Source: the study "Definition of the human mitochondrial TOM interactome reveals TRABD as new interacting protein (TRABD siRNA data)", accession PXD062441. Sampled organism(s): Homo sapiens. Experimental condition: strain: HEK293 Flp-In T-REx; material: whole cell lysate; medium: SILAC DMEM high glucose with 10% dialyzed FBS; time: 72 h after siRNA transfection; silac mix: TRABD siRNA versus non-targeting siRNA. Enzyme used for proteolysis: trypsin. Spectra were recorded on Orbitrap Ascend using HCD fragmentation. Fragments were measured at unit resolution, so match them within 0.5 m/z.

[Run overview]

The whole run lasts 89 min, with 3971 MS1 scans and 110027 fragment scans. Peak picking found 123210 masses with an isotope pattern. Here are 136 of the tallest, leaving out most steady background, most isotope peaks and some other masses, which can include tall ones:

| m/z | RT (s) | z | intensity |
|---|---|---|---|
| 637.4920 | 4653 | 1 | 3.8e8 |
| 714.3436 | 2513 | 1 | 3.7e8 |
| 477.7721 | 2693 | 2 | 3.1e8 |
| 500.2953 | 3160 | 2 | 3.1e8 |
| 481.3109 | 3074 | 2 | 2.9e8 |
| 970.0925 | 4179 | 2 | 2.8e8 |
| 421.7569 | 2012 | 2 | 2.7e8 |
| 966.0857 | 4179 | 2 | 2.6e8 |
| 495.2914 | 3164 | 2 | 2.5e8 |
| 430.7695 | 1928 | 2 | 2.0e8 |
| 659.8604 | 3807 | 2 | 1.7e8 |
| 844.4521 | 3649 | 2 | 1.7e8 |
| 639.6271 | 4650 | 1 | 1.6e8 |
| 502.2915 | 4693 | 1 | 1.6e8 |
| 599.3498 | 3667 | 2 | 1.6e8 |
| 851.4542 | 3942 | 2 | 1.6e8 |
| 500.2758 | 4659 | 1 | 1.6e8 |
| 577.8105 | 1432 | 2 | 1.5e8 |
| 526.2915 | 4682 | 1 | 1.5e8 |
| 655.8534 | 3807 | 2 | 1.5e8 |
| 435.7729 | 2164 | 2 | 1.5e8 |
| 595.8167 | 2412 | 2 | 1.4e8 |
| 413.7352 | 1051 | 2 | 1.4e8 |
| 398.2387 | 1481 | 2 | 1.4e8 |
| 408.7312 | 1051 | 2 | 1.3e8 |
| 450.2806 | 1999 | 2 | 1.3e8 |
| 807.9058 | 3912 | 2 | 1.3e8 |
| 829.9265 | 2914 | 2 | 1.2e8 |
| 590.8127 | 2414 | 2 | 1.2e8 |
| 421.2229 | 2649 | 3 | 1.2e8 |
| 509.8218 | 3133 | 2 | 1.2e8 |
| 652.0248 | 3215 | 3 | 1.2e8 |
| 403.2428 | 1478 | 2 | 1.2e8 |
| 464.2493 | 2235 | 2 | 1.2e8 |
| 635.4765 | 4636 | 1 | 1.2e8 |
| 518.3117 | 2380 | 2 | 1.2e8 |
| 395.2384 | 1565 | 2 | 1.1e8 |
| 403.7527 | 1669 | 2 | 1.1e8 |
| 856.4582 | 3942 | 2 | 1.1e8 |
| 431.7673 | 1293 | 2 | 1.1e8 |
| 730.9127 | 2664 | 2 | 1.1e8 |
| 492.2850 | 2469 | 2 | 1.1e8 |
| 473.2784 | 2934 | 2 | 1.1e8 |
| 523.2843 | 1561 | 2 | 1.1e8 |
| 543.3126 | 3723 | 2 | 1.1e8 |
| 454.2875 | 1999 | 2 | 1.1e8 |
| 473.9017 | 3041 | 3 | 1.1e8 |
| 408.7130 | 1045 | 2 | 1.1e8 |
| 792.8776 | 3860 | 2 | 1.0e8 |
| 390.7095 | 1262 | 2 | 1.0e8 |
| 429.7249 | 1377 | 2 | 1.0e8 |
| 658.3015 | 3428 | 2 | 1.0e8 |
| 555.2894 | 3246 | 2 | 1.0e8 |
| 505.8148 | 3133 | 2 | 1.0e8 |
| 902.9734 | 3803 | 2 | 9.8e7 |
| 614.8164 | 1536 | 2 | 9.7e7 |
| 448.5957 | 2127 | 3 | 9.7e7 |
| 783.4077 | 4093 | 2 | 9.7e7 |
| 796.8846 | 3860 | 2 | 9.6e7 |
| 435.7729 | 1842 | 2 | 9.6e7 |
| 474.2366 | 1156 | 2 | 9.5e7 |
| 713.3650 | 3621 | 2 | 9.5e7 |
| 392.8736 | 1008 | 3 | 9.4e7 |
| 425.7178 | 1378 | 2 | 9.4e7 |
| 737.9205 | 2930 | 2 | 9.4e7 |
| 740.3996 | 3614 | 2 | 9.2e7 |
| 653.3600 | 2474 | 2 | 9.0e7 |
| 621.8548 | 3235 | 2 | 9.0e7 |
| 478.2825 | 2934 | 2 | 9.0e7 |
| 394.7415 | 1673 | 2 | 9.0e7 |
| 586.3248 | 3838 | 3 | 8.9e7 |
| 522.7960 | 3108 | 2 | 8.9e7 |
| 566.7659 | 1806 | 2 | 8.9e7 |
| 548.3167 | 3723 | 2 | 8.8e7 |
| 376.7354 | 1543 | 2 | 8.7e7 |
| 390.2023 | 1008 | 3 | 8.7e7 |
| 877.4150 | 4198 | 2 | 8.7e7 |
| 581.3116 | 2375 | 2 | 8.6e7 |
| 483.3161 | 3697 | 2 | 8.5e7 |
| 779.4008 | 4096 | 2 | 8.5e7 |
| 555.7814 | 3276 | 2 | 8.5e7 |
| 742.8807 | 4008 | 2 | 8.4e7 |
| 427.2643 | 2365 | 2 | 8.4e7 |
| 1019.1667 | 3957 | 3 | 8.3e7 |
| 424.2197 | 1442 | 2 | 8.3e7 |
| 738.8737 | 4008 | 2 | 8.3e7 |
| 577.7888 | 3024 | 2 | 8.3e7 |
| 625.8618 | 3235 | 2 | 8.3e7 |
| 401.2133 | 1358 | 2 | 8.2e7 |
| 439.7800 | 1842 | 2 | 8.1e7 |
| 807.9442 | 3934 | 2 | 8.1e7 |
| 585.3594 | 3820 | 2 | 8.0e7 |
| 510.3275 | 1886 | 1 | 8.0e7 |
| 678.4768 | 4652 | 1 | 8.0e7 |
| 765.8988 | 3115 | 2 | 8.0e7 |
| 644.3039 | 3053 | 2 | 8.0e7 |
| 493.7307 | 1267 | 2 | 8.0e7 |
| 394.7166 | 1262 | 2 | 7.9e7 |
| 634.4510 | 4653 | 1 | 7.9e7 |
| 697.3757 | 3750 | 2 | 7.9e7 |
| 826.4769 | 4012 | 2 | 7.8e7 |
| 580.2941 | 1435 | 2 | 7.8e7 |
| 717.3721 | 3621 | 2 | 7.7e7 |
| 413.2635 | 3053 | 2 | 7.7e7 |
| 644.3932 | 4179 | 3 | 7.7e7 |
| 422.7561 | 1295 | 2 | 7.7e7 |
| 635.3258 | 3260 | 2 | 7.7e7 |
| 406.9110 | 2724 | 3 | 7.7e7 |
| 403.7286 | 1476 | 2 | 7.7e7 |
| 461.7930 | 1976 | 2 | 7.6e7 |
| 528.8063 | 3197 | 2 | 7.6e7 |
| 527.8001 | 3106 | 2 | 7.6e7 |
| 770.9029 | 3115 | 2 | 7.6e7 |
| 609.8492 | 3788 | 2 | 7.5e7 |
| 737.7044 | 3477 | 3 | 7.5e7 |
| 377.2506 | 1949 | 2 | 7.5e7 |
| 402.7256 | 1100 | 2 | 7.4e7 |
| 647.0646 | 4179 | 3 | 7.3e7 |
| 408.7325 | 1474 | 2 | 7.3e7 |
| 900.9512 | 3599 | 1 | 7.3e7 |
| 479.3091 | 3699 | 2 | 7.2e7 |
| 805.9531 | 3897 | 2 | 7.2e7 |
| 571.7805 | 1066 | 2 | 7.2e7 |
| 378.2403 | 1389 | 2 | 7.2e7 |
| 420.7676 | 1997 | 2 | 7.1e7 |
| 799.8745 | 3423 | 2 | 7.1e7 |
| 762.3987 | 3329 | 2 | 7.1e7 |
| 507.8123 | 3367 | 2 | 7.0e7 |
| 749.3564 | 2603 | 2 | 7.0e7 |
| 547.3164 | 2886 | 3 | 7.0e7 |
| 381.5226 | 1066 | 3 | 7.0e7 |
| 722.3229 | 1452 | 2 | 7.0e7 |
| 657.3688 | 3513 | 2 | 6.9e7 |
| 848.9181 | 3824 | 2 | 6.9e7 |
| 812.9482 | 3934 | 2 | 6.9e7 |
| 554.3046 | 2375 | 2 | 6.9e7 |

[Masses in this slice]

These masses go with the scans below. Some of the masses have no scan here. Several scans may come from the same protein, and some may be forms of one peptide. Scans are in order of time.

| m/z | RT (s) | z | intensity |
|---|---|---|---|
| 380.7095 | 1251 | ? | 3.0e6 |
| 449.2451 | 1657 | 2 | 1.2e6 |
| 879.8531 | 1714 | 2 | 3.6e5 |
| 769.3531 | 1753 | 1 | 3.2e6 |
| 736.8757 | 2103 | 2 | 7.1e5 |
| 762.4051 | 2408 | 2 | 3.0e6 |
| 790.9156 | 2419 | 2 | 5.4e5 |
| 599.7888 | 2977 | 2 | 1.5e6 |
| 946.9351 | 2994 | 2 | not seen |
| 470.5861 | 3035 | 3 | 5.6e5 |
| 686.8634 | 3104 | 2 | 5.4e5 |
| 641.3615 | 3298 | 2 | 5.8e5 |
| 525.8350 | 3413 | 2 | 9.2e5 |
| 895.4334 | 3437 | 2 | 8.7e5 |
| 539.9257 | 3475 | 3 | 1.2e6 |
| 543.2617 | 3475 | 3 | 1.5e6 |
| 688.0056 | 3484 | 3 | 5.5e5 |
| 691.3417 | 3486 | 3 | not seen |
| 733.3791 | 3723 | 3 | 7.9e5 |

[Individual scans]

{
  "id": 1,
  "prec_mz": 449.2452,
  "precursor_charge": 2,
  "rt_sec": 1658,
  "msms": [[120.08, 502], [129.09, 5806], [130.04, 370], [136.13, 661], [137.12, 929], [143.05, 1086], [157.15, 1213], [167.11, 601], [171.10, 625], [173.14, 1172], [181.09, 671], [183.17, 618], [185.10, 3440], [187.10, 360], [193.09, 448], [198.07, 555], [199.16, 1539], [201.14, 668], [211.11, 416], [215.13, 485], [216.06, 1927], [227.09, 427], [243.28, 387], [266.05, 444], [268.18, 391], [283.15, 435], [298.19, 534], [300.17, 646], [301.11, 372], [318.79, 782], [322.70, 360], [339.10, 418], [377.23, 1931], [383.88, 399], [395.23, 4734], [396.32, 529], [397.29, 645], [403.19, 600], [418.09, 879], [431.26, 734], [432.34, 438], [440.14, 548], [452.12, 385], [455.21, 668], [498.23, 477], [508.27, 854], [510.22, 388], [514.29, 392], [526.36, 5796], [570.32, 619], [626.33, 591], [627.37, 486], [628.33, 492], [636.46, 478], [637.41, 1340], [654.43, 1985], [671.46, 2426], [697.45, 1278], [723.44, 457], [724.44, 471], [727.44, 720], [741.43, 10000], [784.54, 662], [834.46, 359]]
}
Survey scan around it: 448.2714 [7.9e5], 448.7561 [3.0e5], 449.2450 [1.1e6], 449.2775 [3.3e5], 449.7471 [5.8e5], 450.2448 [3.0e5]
Ions assigned: 185.10 is y1 +R(+10.01), 298.19 is y2 +L, 395.23 is y3 +P, 526.36 is y4 +M, 654.43 is y5 +Q, 741.43 is y6 +S, 157.15 is b2 +GV, 167.11 is y1-H2O, 377.23 is y3-H2O, 637.41 is y5-NH3, 723.44 is y6-H2O, 724.44 is y6-NH3, 129.09 is a2, 216.06 is a3, 396.32 is y3+i
Peptide: GVSQMPLR(+10.01)
Estimated confidence: 99%
Source protein: Bifunctional purine biosynthesis protein ATIC (ATIC, P31939)

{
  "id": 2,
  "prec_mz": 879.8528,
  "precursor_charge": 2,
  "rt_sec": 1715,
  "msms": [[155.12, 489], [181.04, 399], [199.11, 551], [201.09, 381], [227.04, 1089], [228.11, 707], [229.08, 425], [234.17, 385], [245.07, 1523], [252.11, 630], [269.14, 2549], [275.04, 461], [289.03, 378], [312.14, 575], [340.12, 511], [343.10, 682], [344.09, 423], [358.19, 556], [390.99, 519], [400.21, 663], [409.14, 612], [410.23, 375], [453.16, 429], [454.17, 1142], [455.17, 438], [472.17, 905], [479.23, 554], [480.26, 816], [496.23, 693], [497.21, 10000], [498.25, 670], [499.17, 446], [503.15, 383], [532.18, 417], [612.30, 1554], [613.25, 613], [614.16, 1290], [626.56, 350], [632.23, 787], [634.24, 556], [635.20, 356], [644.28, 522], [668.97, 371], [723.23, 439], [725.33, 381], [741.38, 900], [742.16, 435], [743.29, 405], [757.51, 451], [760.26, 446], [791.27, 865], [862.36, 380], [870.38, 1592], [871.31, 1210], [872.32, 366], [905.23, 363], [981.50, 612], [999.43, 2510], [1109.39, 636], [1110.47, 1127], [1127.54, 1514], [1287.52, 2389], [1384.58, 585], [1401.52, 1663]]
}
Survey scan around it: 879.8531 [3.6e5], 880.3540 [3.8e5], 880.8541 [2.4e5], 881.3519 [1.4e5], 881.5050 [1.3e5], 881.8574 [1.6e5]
Ions assigned: 155.12 is y1 +K(+8.01), 269.14 is y2 +N, 400.21 is y3 +M, 497.21 is y4 +P, 612.30 is y5 +D, 741.38 is y6 +E, 870.38 is y7 +E, 999.43 is y8 +E, 1127.54 is y9 +Q, 1287.52 is y10 +C(+57.02), 644.28 is y10^2, 1401.52 is y11 +N, 245.07 is b2 +ED, 358.19 is b3 +L, 472.17 is b4 +N, 632.23 is b5 +C(+57.02), 760.26 is b6 +Q, 252.11 is y2-NH3, 479.23 is y4-H2O, 480.26 is y4-NH3, 723.23 is y6-H2O, 981.50 is y8-H2O, 1109.39 is y9-H2O, 1110.47 is y9-NH3, 1384.58 is y11-NH3, 227.04 is b2-H2O, 340.12 is b3-H2O, 454.17 is b4-H2O, 614.16 is b5-H2O, 498.25 is y4+i, 613.25 is y5+i
Peptide: EDLNC(+57.02)QEEEDPMNK(+8.01)
Estimated confidence: 99%
Source protein: Eukaryotic translation initiation factor 3 subunit G (EIF3G, O75821)

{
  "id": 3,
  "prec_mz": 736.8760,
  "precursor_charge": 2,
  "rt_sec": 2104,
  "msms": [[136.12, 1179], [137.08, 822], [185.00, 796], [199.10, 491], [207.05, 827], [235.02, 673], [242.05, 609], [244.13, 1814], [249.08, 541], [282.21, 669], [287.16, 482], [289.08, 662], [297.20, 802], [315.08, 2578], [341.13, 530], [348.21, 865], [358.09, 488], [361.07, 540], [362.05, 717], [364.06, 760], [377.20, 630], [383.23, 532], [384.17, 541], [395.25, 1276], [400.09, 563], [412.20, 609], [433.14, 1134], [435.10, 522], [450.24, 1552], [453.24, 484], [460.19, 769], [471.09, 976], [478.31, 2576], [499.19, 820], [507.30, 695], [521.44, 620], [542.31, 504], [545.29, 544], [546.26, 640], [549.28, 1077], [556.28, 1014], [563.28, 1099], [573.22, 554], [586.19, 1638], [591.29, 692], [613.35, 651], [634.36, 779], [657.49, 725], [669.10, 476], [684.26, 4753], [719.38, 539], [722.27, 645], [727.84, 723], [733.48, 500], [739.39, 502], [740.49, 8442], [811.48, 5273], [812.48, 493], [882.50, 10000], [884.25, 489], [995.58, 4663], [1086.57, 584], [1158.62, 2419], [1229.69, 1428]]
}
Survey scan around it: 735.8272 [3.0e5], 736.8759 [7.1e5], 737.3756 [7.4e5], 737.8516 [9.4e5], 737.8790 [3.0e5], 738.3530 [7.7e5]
Ions assigned: 341.13 is y3 +ADK(+8.01), 412.20 is y4 +A, 499.19 is y5 +S, 556.28 is y6 +G, 740.49 is y8 +PS, 811.48 is y9 +A, 882.50 is y10 +A, 995.58 is y11 +I, 1158.62 is y12 +Y, 1229.69 is y13 +A, 244.13 is b3 +SGV, 315.08 is b4 +A, 478.31 is b5 +Y, 591.29 is b6 +I, 733.48 is b8 +AA, 395.25 is y4-NH3, 297.20 is b4-H2O, 460.19 is b5-H2O, 287.16 is a4, 450.24 is a5, 563.28 is a6, 634.36 is a7, 136.12 is Imm-Y
Peptide: SGVAYIAAPSGSAADK(+8.01)
Estimated confidence: 99%
Source protein: Bifunctional purine biosynthesis protein ATIC (ATIC, P31939)

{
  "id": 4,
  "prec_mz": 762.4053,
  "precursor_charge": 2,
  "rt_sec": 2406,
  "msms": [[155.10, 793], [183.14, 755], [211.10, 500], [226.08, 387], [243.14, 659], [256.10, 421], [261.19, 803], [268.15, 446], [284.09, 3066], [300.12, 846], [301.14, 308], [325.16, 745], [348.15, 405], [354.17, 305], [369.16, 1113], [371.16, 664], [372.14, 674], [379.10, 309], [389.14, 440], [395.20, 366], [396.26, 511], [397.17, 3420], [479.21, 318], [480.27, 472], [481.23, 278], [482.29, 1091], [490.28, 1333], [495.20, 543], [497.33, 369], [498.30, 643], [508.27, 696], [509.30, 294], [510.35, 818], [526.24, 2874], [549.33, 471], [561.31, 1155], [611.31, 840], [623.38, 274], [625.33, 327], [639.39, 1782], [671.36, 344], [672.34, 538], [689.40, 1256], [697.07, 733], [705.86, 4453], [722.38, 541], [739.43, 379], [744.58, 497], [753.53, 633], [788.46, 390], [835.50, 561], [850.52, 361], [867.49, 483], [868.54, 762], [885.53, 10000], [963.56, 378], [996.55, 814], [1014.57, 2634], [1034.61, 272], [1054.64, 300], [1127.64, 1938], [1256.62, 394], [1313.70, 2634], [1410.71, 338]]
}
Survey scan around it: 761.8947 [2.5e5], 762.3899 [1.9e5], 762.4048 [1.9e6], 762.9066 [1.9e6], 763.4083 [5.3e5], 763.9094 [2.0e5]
Ions assigned: 261.19 is y2 +NK, 389.14 is y3 +Q, 490.28 is y4 +T, 561.31 is y5 +A, 689.40 is y6 +Q, 788.46 is y7 +V, 885.53 is y8 +P, 1014.57 is y9 +E, 1127.64 is y10 +L, 1256.62 is y11 +E, 1313.70 is y12 +G, 1410.71 is y13 +P, 705.86 is y13^2, 211.10 is b2 +LP, 268.15 is b3 +G, 397.17 is b4 +E, 510.35 is b5 +L, 639.39 is b6 +E, 835.50 is b8 +PV, 963.56 is b9 +Q, 1034.61 is b10 +A, 243.14 is y2-H2O, 371.16 is y3-H2O, 372.14 is y3-NH3, 671.36 is y6-H2O, 672.34 is y6-NH3, 867.49 is y8-H2O, 868.54 is y8-NH3, 996.55 is y9-H2O, 183.14 is a2, 369.16 is a4, 482.29 is a5, 611.31 is a6, 753.53 is prec-H2O^2
Peptide: LPGELEPVQATQNK
Estimated confidence: 99%
Source protein: Eukaryotic translation initiation factor 3 subunit G (EIF3G, O75821)

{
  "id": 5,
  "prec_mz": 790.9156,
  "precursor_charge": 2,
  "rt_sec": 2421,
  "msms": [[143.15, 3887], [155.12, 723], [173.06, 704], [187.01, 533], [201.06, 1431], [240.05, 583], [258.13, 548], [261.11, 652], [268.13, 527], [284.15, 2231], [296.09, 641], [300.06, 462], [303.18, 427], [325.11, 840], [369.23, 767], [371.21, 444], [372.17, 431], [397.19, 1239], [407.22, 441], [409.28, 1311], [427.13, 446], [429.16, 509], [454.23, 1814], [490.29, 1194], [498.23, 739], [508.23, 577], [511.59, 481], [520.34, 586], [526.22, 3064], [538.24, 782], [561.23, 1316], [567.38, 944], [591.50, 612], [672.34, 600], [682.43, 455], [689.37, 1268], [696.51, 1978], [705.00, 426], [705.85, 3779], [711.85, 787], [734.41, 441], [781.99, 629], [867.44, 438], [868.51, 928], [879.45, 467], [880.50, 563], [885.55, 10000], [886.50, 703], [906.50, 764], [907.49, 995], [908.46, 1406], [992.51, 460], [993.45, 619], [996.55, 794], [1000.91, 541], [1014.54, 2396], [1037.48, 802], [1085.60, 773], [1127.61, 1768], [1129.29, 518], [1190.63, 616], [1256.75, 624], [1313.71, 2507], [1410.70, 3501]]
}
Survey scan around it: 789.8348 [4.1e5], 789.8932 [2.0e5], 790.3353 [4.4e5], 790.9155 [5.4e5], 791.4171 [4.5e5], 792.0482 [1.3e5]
Relative to scan 4, the neutral mass is about 57.02 Da heavier. Shared peaks include scan 4's y6, y8, y9, y10, y11, y12, y13 and y13^2. Shifted by that mass: scan 4's b2 to 268.13, b3 to 325.11, b4 to 454.23, b5 to 567.38, b6 to 696.51.
Ions assigned: 261.11 is y2 +NK, 490.29 is y4 +TQ, 561.23 is y5 +A, 689.37 is y6 +Q, 885.55 is y8 +PV, 1014.54 is y9 +E, 1127.61 is y10 +L, 1256.75 is y11 +E, 1313.71 is y12 +G, 1410.70 is y13 +P, 705.85 is y13^2, 268.13 is b2 +(+57.02)-LP, 325.11 is b3 +G, 454.23 is b4 +E, 567.38 is b5 +L, 696.51 is b6 +E, 371.21 is y3-H2O, 672.34 is y6-NH3, 867.44 is y8-H2O, 868.51 is y8-NH3, 996.55 is y9-H2O, 143.15 is a1, 992.51 is a9, 781.99 is prec-H2O^2, 886.50 is y8+i
Peptide: (+57.02)-LPGELEPVQATQNK
Estimated confidence: 90%
Source protein: Eukaryotic translation initiation factor 3 subunit G (EIF3G, O75821)

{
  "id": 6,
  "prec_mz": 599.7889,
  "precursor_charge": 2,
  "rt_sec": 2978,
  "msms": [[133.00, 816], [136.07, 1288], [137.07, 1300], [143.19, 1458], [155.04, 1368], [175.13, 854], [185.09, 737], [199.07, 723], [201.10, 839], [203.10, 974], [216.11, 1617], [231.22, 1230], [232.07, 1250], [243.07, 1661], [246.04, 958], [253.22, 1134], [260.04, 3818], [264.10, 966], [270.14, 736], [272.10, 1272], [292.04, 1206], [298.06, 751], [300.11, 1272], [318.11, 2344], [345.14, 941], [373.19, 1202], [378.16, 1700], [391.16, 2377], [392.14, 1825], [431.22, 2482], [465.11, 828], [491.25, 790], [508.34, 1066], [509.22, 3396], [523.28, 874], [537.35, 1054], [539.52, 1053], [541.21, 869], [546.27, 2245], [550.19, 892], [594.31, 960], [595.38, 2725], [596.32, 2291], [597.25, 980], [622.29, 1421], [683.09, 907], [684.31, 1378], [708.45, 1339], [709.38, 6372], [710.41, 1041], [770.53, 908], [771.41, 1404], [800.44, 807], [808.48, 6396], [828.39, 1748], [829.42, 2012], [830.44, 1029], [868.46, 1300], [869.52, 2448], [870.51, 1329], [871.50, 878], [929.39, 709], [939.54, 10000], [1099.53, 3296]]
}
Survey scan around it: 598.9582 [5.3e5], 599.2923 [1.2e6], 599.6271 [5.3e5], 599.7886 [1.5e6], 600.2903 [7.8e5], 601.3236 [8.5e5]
Ions assigned: 155.04 is y1 +K(+8.01), 318.11 is y2 +Y, 431.22 is y3 +L, 546.27 is y4 +D, 709.38 is y5 +Y, 808.48 is y6 +V, 939.54 is y7 +M, 1099.53 is y8 +C(+57.02), 260.04 is b2 +VC(+57.02), 391.16 is b3 +M, 137.07 is y1-H2O, 300.11 is y2-H2O, 373.19 is b3-H2O, 232.07 is a2, 136.07 is Imm-Y, 710.41 is y5+i
Peptide: VC(+57.02)MVYDLYK(+8.01)
Estimated confidence: 99%
Source protein: Bifunctional purine biosynthesis protein ATIC (ATIC, P31939)

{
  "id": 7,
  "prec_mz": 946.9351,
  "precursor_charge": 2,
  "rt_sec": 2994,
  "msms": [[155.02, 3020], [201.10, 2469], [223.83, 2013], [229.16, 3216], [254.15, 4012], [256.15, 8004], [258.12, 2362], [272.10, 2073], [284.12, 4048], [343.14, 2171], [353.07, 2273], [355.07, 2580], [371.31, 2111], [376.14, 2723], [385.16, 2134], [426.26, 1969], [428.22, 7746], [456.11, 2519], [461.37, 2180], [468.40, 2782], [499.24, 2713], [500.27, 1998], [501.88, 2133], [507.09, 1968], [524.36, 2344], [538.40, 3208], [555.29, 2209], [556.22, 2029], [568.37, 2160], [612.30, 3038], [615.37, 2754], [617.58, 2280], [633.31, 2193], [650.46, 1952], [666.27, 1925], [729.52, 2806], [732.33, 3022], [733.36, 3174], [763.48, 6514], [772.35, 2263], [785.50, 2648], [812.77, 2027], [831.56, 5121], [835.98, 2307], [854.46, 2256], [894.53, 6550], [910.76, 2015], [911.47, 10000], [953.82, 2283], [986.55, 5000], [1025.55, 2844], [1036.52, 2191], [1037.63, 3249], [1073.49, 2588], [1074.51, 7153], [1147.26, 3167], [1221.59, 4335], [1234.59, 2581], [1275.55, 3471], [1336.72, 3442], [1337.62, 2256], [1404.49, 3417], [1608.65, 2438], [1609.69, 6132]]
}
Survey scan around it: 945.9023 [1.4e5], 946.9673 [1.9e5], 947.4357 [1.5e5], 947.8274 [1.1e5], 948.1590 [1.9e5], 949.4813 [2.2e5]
Ions assigned: 155.02 is y1 +K(+8.01), 355.07 is y3 +LS, 426.26 is y4 +A, 555.29 is y5 +E, 729.52 is y7 +SS, 986.55 is y9 +PC(+57.02), 1073.49 is y10 +S, 1275.55 is y12 +SD, 1404.49 is y13 +E, 229.16 is b2 +LD, 376.14 is b3 +F, 201.10 is a2, 461.37 is a4
Peptide: LDFIESDSPC(+57.02)SSEALSK(+8.01)
Estimated confidence: 90%
Source protein: Eukaryotic translation initiation factor 4 gamma 3 (EIF4G3, O43432)

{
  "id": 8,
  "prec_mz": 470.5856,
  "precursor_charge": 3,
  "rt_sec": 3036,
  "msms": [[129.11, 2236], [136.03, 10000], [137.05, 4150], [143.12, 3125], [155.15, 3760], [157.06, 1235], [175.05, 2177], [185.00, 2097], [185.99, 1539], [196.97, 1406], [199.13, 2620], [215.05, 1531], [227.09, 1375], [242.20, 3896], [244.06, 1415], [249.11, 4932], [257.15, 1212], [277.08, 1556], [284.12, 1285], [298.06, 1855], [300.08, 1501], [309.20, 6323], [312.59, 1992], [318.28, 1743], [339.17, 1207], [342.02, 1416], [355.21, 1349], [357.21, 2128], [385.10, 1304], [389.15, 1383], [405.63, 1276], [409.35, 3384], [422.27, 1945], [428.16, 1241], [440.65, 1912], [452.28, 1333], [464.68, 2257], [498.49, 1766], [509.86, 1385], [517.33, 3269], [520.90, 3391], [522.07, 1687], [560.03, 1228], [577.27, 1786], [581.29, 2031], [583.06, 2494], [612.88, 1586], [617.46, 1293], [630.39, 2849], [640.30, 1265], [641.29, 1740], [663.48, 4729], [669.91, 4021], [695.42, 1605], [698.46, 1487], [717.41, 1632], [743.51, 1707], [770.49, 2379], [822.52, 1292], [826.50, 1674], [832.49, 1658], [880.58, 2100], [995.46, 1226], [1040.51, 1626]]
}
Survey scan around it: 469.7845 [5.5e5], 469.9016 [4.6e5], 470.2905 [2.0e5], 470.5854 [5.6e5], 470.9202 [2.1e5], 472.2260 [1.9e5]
Ions assigned: 155.15 is y1 +K(+8.01), 318.28 is y2 +Y, 389.15 is y3 +A, 517.33 is y5 +GA, 630.39 is y6 +L, 743.51 is y7 +I, 880.58 is y8 +H, 1040.51 is y9 +C(+57.02), 520.90 is y9^2, 577.27 is y10^2 +L, 612.88 is y11^2 +A, 409.35 is y11^3, 641.29 is y12^2 +G, 669.91 is y13^2 +G, 129.11 is b2 +AG, 257.15 is b4 +GA, 464.68 is prec-H2O^3, 136.03 is Imm-Y
Peptide: AGGALC(+57.02)HILGAAYK(+8.01)
Estimated confidence: 99%
Source protein: SWI/SNF complex subunit SMARCC1 (SMARCC1, Q92922)

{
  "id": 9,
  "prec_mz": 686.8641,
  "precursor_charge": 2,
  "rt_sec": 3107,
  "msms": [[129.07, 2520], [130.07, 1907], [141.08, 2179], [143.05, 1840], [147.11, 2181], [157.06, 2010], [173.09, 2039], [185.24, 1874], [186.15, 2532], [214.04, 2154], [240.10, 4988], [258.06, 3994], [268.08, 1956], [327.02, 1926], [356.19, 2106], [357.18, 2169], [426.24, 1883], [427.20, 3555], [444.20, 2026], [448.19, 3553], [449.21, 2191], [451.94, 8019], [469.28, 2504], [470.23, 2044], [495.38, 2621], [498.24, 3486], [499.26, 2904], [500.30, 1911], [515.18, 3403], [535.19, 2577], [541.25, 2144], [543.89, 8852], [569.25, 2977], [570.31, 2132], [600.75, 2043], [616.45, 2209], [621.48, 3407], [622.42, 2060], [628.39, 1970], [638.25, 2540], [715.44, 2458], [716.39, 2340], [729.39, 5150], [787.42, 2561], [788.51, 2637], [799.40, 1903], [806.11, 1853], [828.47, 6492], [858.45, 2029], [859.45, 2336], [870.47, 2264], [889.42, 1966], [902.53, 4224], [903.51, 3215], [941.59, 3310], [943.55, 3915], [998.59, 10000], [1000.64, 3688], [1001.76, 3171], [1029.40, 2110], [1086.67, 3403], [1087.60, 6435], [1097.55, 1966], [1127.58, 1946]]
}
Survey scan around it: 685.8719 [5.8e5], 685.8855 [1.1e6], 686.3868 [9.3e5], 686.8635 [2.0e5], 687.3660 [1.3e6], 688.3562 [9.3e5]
Ions assigned: 515.18 is y4, 628.39 is y5 +L, 729.39 is y6 +T, 828.47 is y7 +V, 941.59 is y8 +L, 998.59 is y9 +G, 1097.55 is y10 +V, 858.45 is b9, 1087.60 is b11 +ND, 498.24 is y4-NH3, 157.06 is b2-H2O, 258.06 is b3-H2O, 357.18 is b4-H2O, 147.11 is a2
Peptide: SSTVGLVTLNDMK(+8.01)
Estimated confidence: 99%
Source protein: Protein FAM50A (FAM50A, Q14320) (or a close relative)

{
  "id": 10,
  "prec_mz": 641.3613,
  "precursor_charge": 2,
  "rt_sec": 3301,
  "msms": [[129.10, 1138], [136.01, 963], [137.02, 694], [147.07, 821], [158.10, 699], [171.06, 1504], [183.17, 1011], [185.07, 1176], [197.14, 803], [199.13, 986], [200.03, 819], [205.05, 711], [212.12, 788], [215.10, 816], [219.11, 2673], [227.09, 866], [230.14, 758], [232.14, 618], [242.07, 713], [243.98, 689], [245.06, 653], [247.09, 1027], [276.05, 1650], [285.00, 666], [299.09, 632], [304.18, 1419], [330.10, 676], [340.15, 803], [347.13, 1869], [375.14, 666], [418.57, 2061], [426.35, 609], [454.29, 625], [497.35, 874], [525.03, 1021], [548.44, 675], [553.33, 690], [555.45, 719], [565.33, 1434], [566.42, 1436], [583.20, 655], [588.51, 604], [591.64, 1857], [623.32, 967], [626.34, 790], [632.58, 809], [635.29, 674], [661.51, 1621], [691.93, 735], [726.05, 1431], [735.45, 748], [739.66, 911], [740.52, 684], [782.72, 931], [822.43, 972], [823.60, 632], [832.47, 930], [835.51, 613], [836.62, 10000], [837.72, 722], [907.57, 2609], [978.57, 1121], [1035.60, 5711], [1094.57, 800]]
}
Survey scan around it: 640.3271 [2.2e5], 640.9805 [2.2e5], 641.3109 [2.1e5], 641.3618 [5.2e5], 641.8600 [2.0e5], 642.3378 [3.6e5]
Ions assigned: 185.07 is y1 +R(+10.01), 497.35 is y4 +NVV, 626.34 is y5 +E, 836.62 is y7 +PL, 907.57 is y8 +A, 454.29 is y8^2, 978.57 is y9 +A, 1035.60 is y10 +G, 247.09 is b2 +VF, 304.18 is b3 +G, 375.14 is b4 +A, 230.14 is b2-NH3, 219.11 is a2, 276.05 is a3, 347.13 is a4, 632.58 is prec-H2O^2, 837.72 is y7+i
Peptide: VFGAAPLENVVR(+10.01)
Estimated confidence: 99%
Source protein: Nuclear respiratory factor 1 (NRF1, Q16656)

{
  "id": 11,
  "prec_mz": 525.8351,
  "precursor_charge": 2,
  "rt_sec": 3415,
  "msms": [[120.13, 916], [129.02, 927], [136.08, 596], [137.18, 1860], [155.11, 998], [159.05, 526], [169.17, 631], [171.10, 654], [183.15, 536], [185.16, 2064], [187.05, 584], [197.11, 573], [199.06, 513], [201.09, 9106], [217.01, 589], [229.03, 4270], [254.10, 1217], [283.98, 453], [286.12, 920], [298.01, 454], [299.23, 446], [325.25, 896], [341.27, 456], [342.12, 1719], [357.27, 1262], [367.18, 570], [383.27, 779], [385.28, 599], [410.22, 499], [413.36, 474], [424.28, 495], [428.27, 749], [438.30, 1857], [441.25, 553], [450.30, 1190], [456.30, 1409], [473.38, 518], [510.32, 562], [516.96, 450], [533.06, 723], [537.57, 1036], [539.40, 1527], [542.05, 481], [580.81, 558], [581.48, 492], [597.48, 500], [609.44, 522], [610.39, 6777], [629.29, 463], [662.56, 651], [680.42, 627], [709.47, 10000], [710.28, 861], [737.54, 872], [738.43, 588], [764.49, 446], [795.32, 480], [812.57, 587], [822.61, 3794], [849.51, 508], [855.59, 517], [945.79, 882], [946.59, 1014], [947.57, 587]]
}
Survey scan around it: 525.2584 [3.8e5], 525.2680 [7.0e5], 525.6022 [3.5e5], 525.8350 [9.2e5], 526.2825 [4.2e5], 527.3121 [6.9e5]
Ions assigned: 155.11 is y1 +K(+8.01), 254.10 is y2 +V, 325.25 is y3 +A, 438.30 is y4 +I, 539.40 is y5 +T, 610.39 is y6 +A, 709.47 is y7 +V, 822.61 is y8 +I, 229.03 is b2 +DL, 342.12 is b3 +I, 441.25 is b4 +V, 137.18 is y1-H2O, 201.09 is a2, 413.36 is a4, 516.96 is prec-H2O^2, 710.28 is y7+i
Peptide: DLIVATIAVK(+8.01)
Estimated confidence: 99%
Source protein: Bifunctional purine biosynthesis protein ATIC (ATIC, P31939)

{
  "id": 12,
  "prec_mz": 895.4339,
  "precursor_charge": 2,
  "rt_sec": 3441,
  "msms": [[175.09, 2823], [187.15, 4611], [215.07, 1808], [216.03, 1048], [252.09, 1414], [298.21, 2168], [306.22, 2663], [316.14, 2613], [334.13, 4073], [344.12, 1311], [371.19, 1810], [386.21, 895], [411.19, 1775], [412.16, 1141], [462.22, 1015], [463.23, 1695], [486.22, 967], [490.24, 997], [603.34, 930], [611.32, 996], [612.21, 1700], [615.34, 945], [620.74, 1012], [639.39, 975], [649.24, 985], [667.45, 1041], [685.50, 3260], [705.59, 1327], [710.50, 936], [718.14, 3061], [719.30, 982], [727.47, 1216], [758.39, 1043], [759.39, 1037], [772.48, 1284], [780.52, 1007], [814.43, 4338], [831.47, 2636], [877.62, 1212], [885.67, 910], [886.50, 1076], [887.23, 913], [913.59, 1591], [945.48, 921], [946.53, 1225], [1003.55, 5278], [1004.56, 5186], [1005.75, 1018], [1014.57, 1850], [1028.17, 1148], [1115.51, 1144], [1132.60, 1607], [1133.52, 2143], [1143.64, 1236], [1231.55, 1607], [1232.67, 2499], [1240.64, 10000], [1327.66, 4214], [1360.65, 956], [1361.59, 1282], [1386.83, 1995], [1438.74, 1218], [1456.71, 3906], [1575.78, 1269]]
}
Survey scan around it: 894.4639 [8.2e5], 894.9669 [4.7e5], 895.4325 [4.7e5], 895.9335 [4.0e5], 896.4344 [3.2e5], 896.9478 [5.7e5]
Ions assigned: 371.19 is y3 +SVR(+10.01), 486.22 is y4 +D, 727.47 is y6 +QL, 814.43 is y7 +S, 913.59 is y8 +V, 1014.57 is y9 +T, 1143.64 is y10 +E, 1240.64 is y11 +P, 620.74 is y11^2, 1327.66 is y12 +S, 1456.71 is y13 +E, 334.13 is b2 +FW, 463.23 is b3 +E, 1438.74 is y13-H2O, 316.14 is b2-H2O, 758.39 is b6-H2O, 306.22 is a2, 886.50 is prec-H2O^2
Peptide: FWESPETVSQLDSVR(+10.01)
Estimated confidence: 99%
Source protein: SWI/SNF complex subunit SMARCC1 (SMARCC1, Q92922)

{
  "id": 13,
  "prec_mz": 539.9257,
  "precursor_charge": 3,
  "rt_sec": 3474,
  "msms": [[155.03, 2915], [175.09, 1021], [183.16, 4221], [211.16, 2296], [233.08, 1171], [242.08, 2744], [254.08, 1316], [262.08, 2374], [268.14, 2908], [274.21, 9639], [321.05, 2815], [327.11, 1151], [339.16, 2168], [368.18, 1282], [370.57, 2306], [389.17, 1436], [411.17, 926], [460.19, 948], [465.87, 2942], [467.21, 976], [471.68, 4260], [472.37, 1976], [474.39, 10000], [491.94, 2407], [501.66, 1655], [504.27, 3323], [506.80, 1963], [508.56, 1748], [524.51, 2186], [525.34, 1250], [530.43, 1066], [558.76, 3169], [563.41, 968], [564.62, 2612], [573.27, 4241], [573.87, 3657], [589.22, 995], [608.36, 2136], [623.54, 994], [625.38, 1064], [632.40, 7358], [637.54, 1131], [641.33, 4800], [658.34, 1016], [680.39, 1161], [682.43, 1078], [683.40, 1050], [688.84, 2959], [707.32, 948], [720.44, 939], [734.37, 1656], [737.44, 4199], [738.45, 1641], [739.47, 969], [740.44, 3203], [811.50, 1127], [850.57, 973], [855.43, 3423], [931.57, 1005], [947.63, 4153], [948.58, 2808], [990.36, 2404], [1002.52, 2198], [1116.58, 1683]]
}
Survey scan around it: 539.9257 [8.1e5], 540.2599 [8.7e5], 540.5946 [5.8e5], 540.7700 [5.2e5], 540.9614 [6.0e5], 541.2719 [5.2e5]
Ions assigned: 175.09 is y1 +R, 274.21 is y2 +V, 389.17 is y3 +D, 504.27 is y4 +D, 641.33 is y5 +H, 740.44 is y6 +V, 855.43 is y7 +D, 1002.52 is y8 +F, 501.66 is y8^2, 1116.58 is y9 +N, 558.76 is y9^2, 632.40 is y10^2 +F, 688.84 is y11^2 +L, 737.44 is y12^2 +P, 242.08 is b3 +SGP
Peptide: SGPLFNFDVHDDVR
Estimated confidence: 99%
Source protein: Protein FAM50A (FAM50A, Q14320)

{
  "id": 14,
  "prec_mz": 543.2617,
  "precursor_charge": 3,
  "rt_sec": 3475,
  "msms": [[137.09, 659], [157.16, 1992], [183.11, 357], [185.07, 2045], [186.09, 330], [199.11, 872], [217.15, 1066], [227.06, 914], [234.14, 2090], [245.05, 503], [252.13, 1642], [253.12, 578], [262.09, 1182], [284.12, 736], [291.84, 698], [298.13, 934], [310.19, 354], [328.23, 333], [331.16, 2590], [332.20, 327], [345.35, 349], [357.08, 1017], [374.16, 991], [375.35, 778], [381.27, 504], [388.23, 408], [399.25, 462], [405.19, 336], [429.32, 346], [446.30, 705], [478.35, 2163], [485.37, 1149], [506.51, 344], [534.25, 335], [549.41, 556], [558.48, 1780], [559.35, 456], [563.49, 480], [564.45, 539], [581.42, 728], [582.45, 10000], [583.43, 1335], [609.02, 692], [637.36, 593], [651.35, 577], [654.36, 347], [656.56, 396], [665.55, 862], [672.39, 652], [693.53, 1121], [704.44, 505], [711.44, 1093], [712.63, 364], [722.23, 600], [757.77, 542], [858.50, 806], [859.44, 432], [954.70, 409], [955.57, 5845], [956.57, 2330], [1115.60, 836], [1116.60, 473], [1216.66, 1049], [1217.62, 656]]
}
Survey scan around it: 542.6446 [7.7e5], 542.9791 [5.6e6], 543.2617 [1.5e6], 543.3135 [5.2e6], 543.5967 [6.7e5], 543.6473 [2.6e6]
Against scan 13, the neutral mass is about 10.01 Da heavier. Shifted by that mass, divided by the ion's charge: scan 13's y1 to 185.07, y2 to 284.12, y3 to 399.25, y5 to 651.35, y10^2 to 637.36.
Ions assigned: 185.07 is y1 +R(+10.01), 284.12 is y2 +V, 399.25 is y3 +D, 651.35 is y5 +HD, 637.36 is y10^2, 381.27 is y3-H2O
Peptide: SGPLFNFDVHDDVR(+10.01)
Estimated confidence: 85%
Source protein: Protein FAM50A (FAM50A, Q14320)

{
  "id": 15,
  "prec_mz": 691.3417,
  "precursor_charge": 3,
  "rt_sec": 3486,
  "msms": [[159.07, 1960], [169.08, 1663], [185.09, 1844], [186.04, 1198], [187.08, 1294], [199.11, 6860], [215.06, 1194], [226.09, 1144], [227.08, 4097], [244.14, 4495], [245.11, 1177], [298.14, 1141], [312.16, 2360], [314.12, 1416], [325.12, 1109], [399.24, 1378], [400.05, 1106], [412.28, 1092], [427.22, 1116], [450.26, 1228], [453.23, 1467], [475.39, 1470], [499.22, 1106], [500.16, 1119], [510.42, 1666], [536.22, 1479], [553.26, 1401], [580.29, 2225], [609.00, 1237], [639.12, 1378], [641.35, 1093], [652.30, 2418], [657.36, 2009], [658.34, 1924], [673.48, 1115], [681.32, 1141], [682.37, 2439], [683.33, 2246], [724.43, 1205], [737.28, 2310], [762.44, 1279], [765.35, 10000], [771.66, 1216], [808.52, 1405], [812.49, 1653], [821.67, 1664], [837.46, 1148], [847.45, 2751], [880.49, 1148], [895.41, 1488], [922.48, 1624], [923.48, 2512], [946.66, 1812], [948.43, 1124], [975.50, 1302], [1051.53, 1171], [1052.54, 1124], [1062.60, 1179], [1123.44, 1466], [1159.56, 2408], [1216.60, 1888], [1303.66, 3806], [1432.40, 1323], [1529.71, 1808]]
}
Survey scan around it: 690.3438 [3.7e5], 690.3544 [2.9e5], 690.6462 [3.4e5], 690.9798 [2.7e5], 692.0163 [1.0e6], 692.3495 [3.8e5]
Ions assigned: 185.09 is y1 +R(+10.01), 399.24 is y3 +LT, 536.22 is y4 +H, 683.33 is y5 +F, 812.49 is y6 +E, 975.50 is y7 +Y, 1062.60 is y8 +S, 1159.56 is y9 +P, 580.29 is y9^2, 1216.60 is y10 +G, 609.00 is y10^2, 1303.66 is y11 +S, 652.30 is y11^2, 1529.71 is y13 +PE, 765.35 is y13^2, 923.48 is y16^2 +ANM, 227.08 is b2 +LI, 298.14 is b3 +A, 412.28 is b4 +N, 837.46 is b15^2, 895.41 is b9-H2O, 199.11 is a2
Peptide: LIANMPESGPSYEFHLTR(+10.01)
Estimated confidence: 99%
Source protein: ERO1-like protein alpha (ERO1A, Q96HE7)

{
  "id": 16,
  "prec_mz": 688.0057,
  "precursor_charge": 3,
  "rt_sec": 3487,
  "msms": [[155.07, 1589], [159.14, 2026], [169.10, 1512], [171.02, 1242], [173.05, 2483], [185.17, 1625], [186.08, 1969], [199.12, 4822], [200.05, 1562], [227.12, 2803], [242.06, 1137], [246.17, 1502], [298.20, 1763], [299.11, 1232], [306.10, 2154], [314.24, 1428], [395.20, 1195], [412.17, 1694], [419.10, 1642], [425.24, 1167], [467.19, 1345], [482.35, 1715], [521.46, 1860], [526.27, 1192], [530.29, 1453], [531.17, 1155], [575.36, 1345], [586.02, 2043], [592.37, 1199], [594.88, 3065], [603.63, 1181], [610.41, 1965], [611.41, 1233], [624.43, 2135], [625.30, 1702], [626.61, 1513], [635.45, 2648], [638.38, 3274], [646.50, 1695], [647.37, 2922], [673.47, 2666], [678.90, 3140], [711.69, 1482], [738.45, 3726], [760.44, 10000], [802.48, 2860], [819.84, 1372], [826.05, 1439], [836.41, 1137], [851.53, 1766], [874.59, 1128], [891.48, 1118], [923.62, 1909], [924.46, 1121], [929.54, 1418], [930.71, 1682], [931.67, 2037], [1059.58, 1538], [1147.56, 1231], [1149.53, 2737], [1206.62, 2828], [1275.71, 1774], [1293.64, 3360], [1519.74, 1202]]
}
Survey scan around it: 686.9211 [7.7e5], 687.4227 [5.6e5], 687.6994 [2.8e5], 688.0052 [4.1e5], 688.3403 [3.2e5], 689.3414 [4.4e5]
Relative to scan 15, the neutral mass is about 10.01 Da lighter. Recurring here: that scan's b2, b3 and b4. Moved by the same mass, divided by the ion's charge: that scan's y5 to 673.47, y6 to 802.48, y9 to 1149.53, y9^2 to 575.36, y10 to 1206.62.
Ions assigned: 673.47 is y5, 802.48 is y6 +E, 1149.53 is y9 +PSY, 575.36 is y9^2, 1206.62 is y10 +G, 1293.64 is y11 +S, 647.37 is y11^2, 1519.74 is y13 +PE, 760.44 is y13^2, 826.05 is y14^2 +M, 227.12 is b2 +LI, 298.20 is b3 +A, 412.17 is b4 +N, 594.88 is y10-H2O^2, 638.38 is y11-H2O^2, 395.20 is b4-NH3, 199.12 is a2, 526.27 is y4 or b5-NH3
Peptide: LIANMPESGPSYEFHLTR
Estimated confidence: 99%
Source protein: ERO1-like protein alpha (ERO1A, Q96HE7)

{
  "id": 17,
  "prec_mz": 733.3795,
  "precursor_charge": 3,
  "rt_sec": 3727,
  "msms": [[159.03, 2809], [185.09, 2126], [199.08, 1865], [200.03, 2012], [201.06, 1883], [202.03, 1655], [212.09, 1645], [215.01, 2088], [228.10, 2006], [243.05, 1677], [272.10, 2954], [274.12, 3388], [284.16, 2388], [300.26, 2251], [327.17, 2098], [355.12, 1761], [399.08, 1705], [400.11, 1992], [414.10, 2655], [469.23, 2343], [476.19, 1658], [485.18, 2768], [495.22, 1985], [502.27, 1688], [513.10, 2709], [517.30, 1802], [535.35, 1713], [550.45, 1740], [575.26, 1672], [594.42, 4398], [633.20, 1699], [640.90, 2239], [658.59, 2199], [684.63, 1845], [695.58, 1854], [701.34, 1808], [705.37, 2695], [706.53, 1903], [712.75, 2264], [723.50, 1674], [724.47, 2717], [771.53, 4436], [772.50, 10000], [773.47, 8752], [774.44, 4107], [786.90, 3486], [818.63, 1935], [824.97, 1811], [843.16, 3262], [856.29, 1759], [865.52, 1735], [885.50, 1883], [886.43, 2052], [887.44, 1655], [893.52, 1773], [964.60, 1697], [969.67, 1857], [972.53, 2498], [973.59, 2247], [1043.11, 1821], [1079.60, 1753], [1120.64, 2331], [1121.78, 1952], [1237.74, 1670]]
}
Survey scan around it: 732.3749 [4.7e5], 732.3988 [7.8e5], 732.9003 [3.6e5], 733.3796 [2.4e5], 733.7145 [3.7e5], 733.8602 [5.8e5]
Ions assigned: 185.09 is y3^2 +TIK(+8.01), 594.42 is y5 +PQ, 640.90 is y10^2, 705.37 is y11^2 +E, 786.90 is y12^2 +Y, 1043.11 is y16^2, 300.26 is b2 +IW, 414.10 is b3 +N, 513.10 is b4 +V, 495.22 is b4-H2O, 771.53 is b6-H2O, 772.50 is b6-NH3, 272.10 is a2, 159.03 is Imm-W
Peptide: IWNVIYEENC(+57.02)FK(+8.01)PQTIK(+8.01)
Estimated confidence: 99%
Source protein: ERO1-like protein alpha (ERO1A, Q96HE7)

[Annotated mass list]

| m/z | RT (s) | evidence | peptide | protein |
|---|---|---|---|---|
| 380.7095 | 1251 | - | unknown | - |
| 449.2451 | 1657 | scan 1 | GVSQMPLR(+10.01) | ATIC |
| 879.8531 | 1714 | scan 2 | EDLNC(+57.02)QEEEDPMNK(+8.01) | EIF3G |
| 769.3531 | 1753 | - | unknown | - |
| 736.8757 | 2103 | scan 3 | SGVAYIAAPSGSAADK(+8.01) | ATIC |
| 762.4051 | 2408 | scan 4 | LPGELEPVQATQNK | EIF3G |
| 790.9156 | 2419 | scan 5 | (+57.02)-LPGELEPVQATQNK | EIF3G |
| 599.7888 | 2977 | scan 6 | VC(+57.02)MVYDLYK(+8.01) | ATIC |
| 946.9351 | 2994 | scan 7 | LDFIESDSPC(+57.02)SSEALSK(+8.01) | EIF4G3 |
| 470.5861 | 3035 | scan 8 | AGGALC(+57.02)HILGAAYK(+8.01) | SMARCC1 |
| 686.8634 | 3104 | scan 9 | SSTVGLVTLNDMK(+8.01) | FAM50A (or a close relative) |
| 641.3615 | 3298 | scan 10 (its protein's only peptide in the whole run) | VFGAAPLENVVR(+10.01) | NRF1 (rests on one peptide) |
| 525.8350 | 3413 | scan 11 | DLIVATIAVK(+8.01) | ATIC |
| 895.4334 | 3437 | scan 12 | FWESPETVSQLDSVR(+10.01) | SMARCC1 |
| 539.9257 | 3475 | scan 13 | SGPLFNFDVHDDVR | FAM50A |
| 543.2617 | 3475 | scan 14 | SGPLFNFDVHDDVR(+10.01) | FAM50A |
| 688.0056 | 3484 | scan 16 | LIANMPESGPSYEFHLTR | ERO1A |
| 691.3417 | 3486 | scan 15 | LIANMPESGPSYEFHLTR(+10.01) | ERO1A |
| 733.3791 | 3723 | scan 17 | IWNVIYEENC(+57.02)FK(+8.01)PQTIK(+8.01) | ERO1A |

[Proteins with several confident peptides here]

- Scans 1, 3, 6 and 11: 4 peptides of Bifunctional purine biosynthesis protein ATIC (ATIC, P31939). These scans cover residues 200-207, 286-294, 417-426 and 554-569 of its 592 residues.
- Scans 2, 4 and 5: 2 peptides of Eukaryotic translation initiation factor 3 subunit G (EIF3G, O75821). These scans cover residues 135-148 and 196-209 of its 320 residues.
- Scans 8 and 12: 2 peptides of SWI/SNF complex subunit SMARCC1 (SMARCC1, Q92922). These scans cover residues 42-56 and 114-127 of its 1105 residues.
- Scans 9, 13 and 14: 2 peptides of Protein FAM50A (FAM50A, Q14320). These scans cover residues 62-74 and 276-289 of its 339 residues. 1 of the peptides could also come from a close relative.
- Scans 15, 16 and 17: 2 peptides of ERO1-like protein alpha (ERO1A, Q96HE7). These scans cover residues 199-215 and 420-437 of its 468 residues.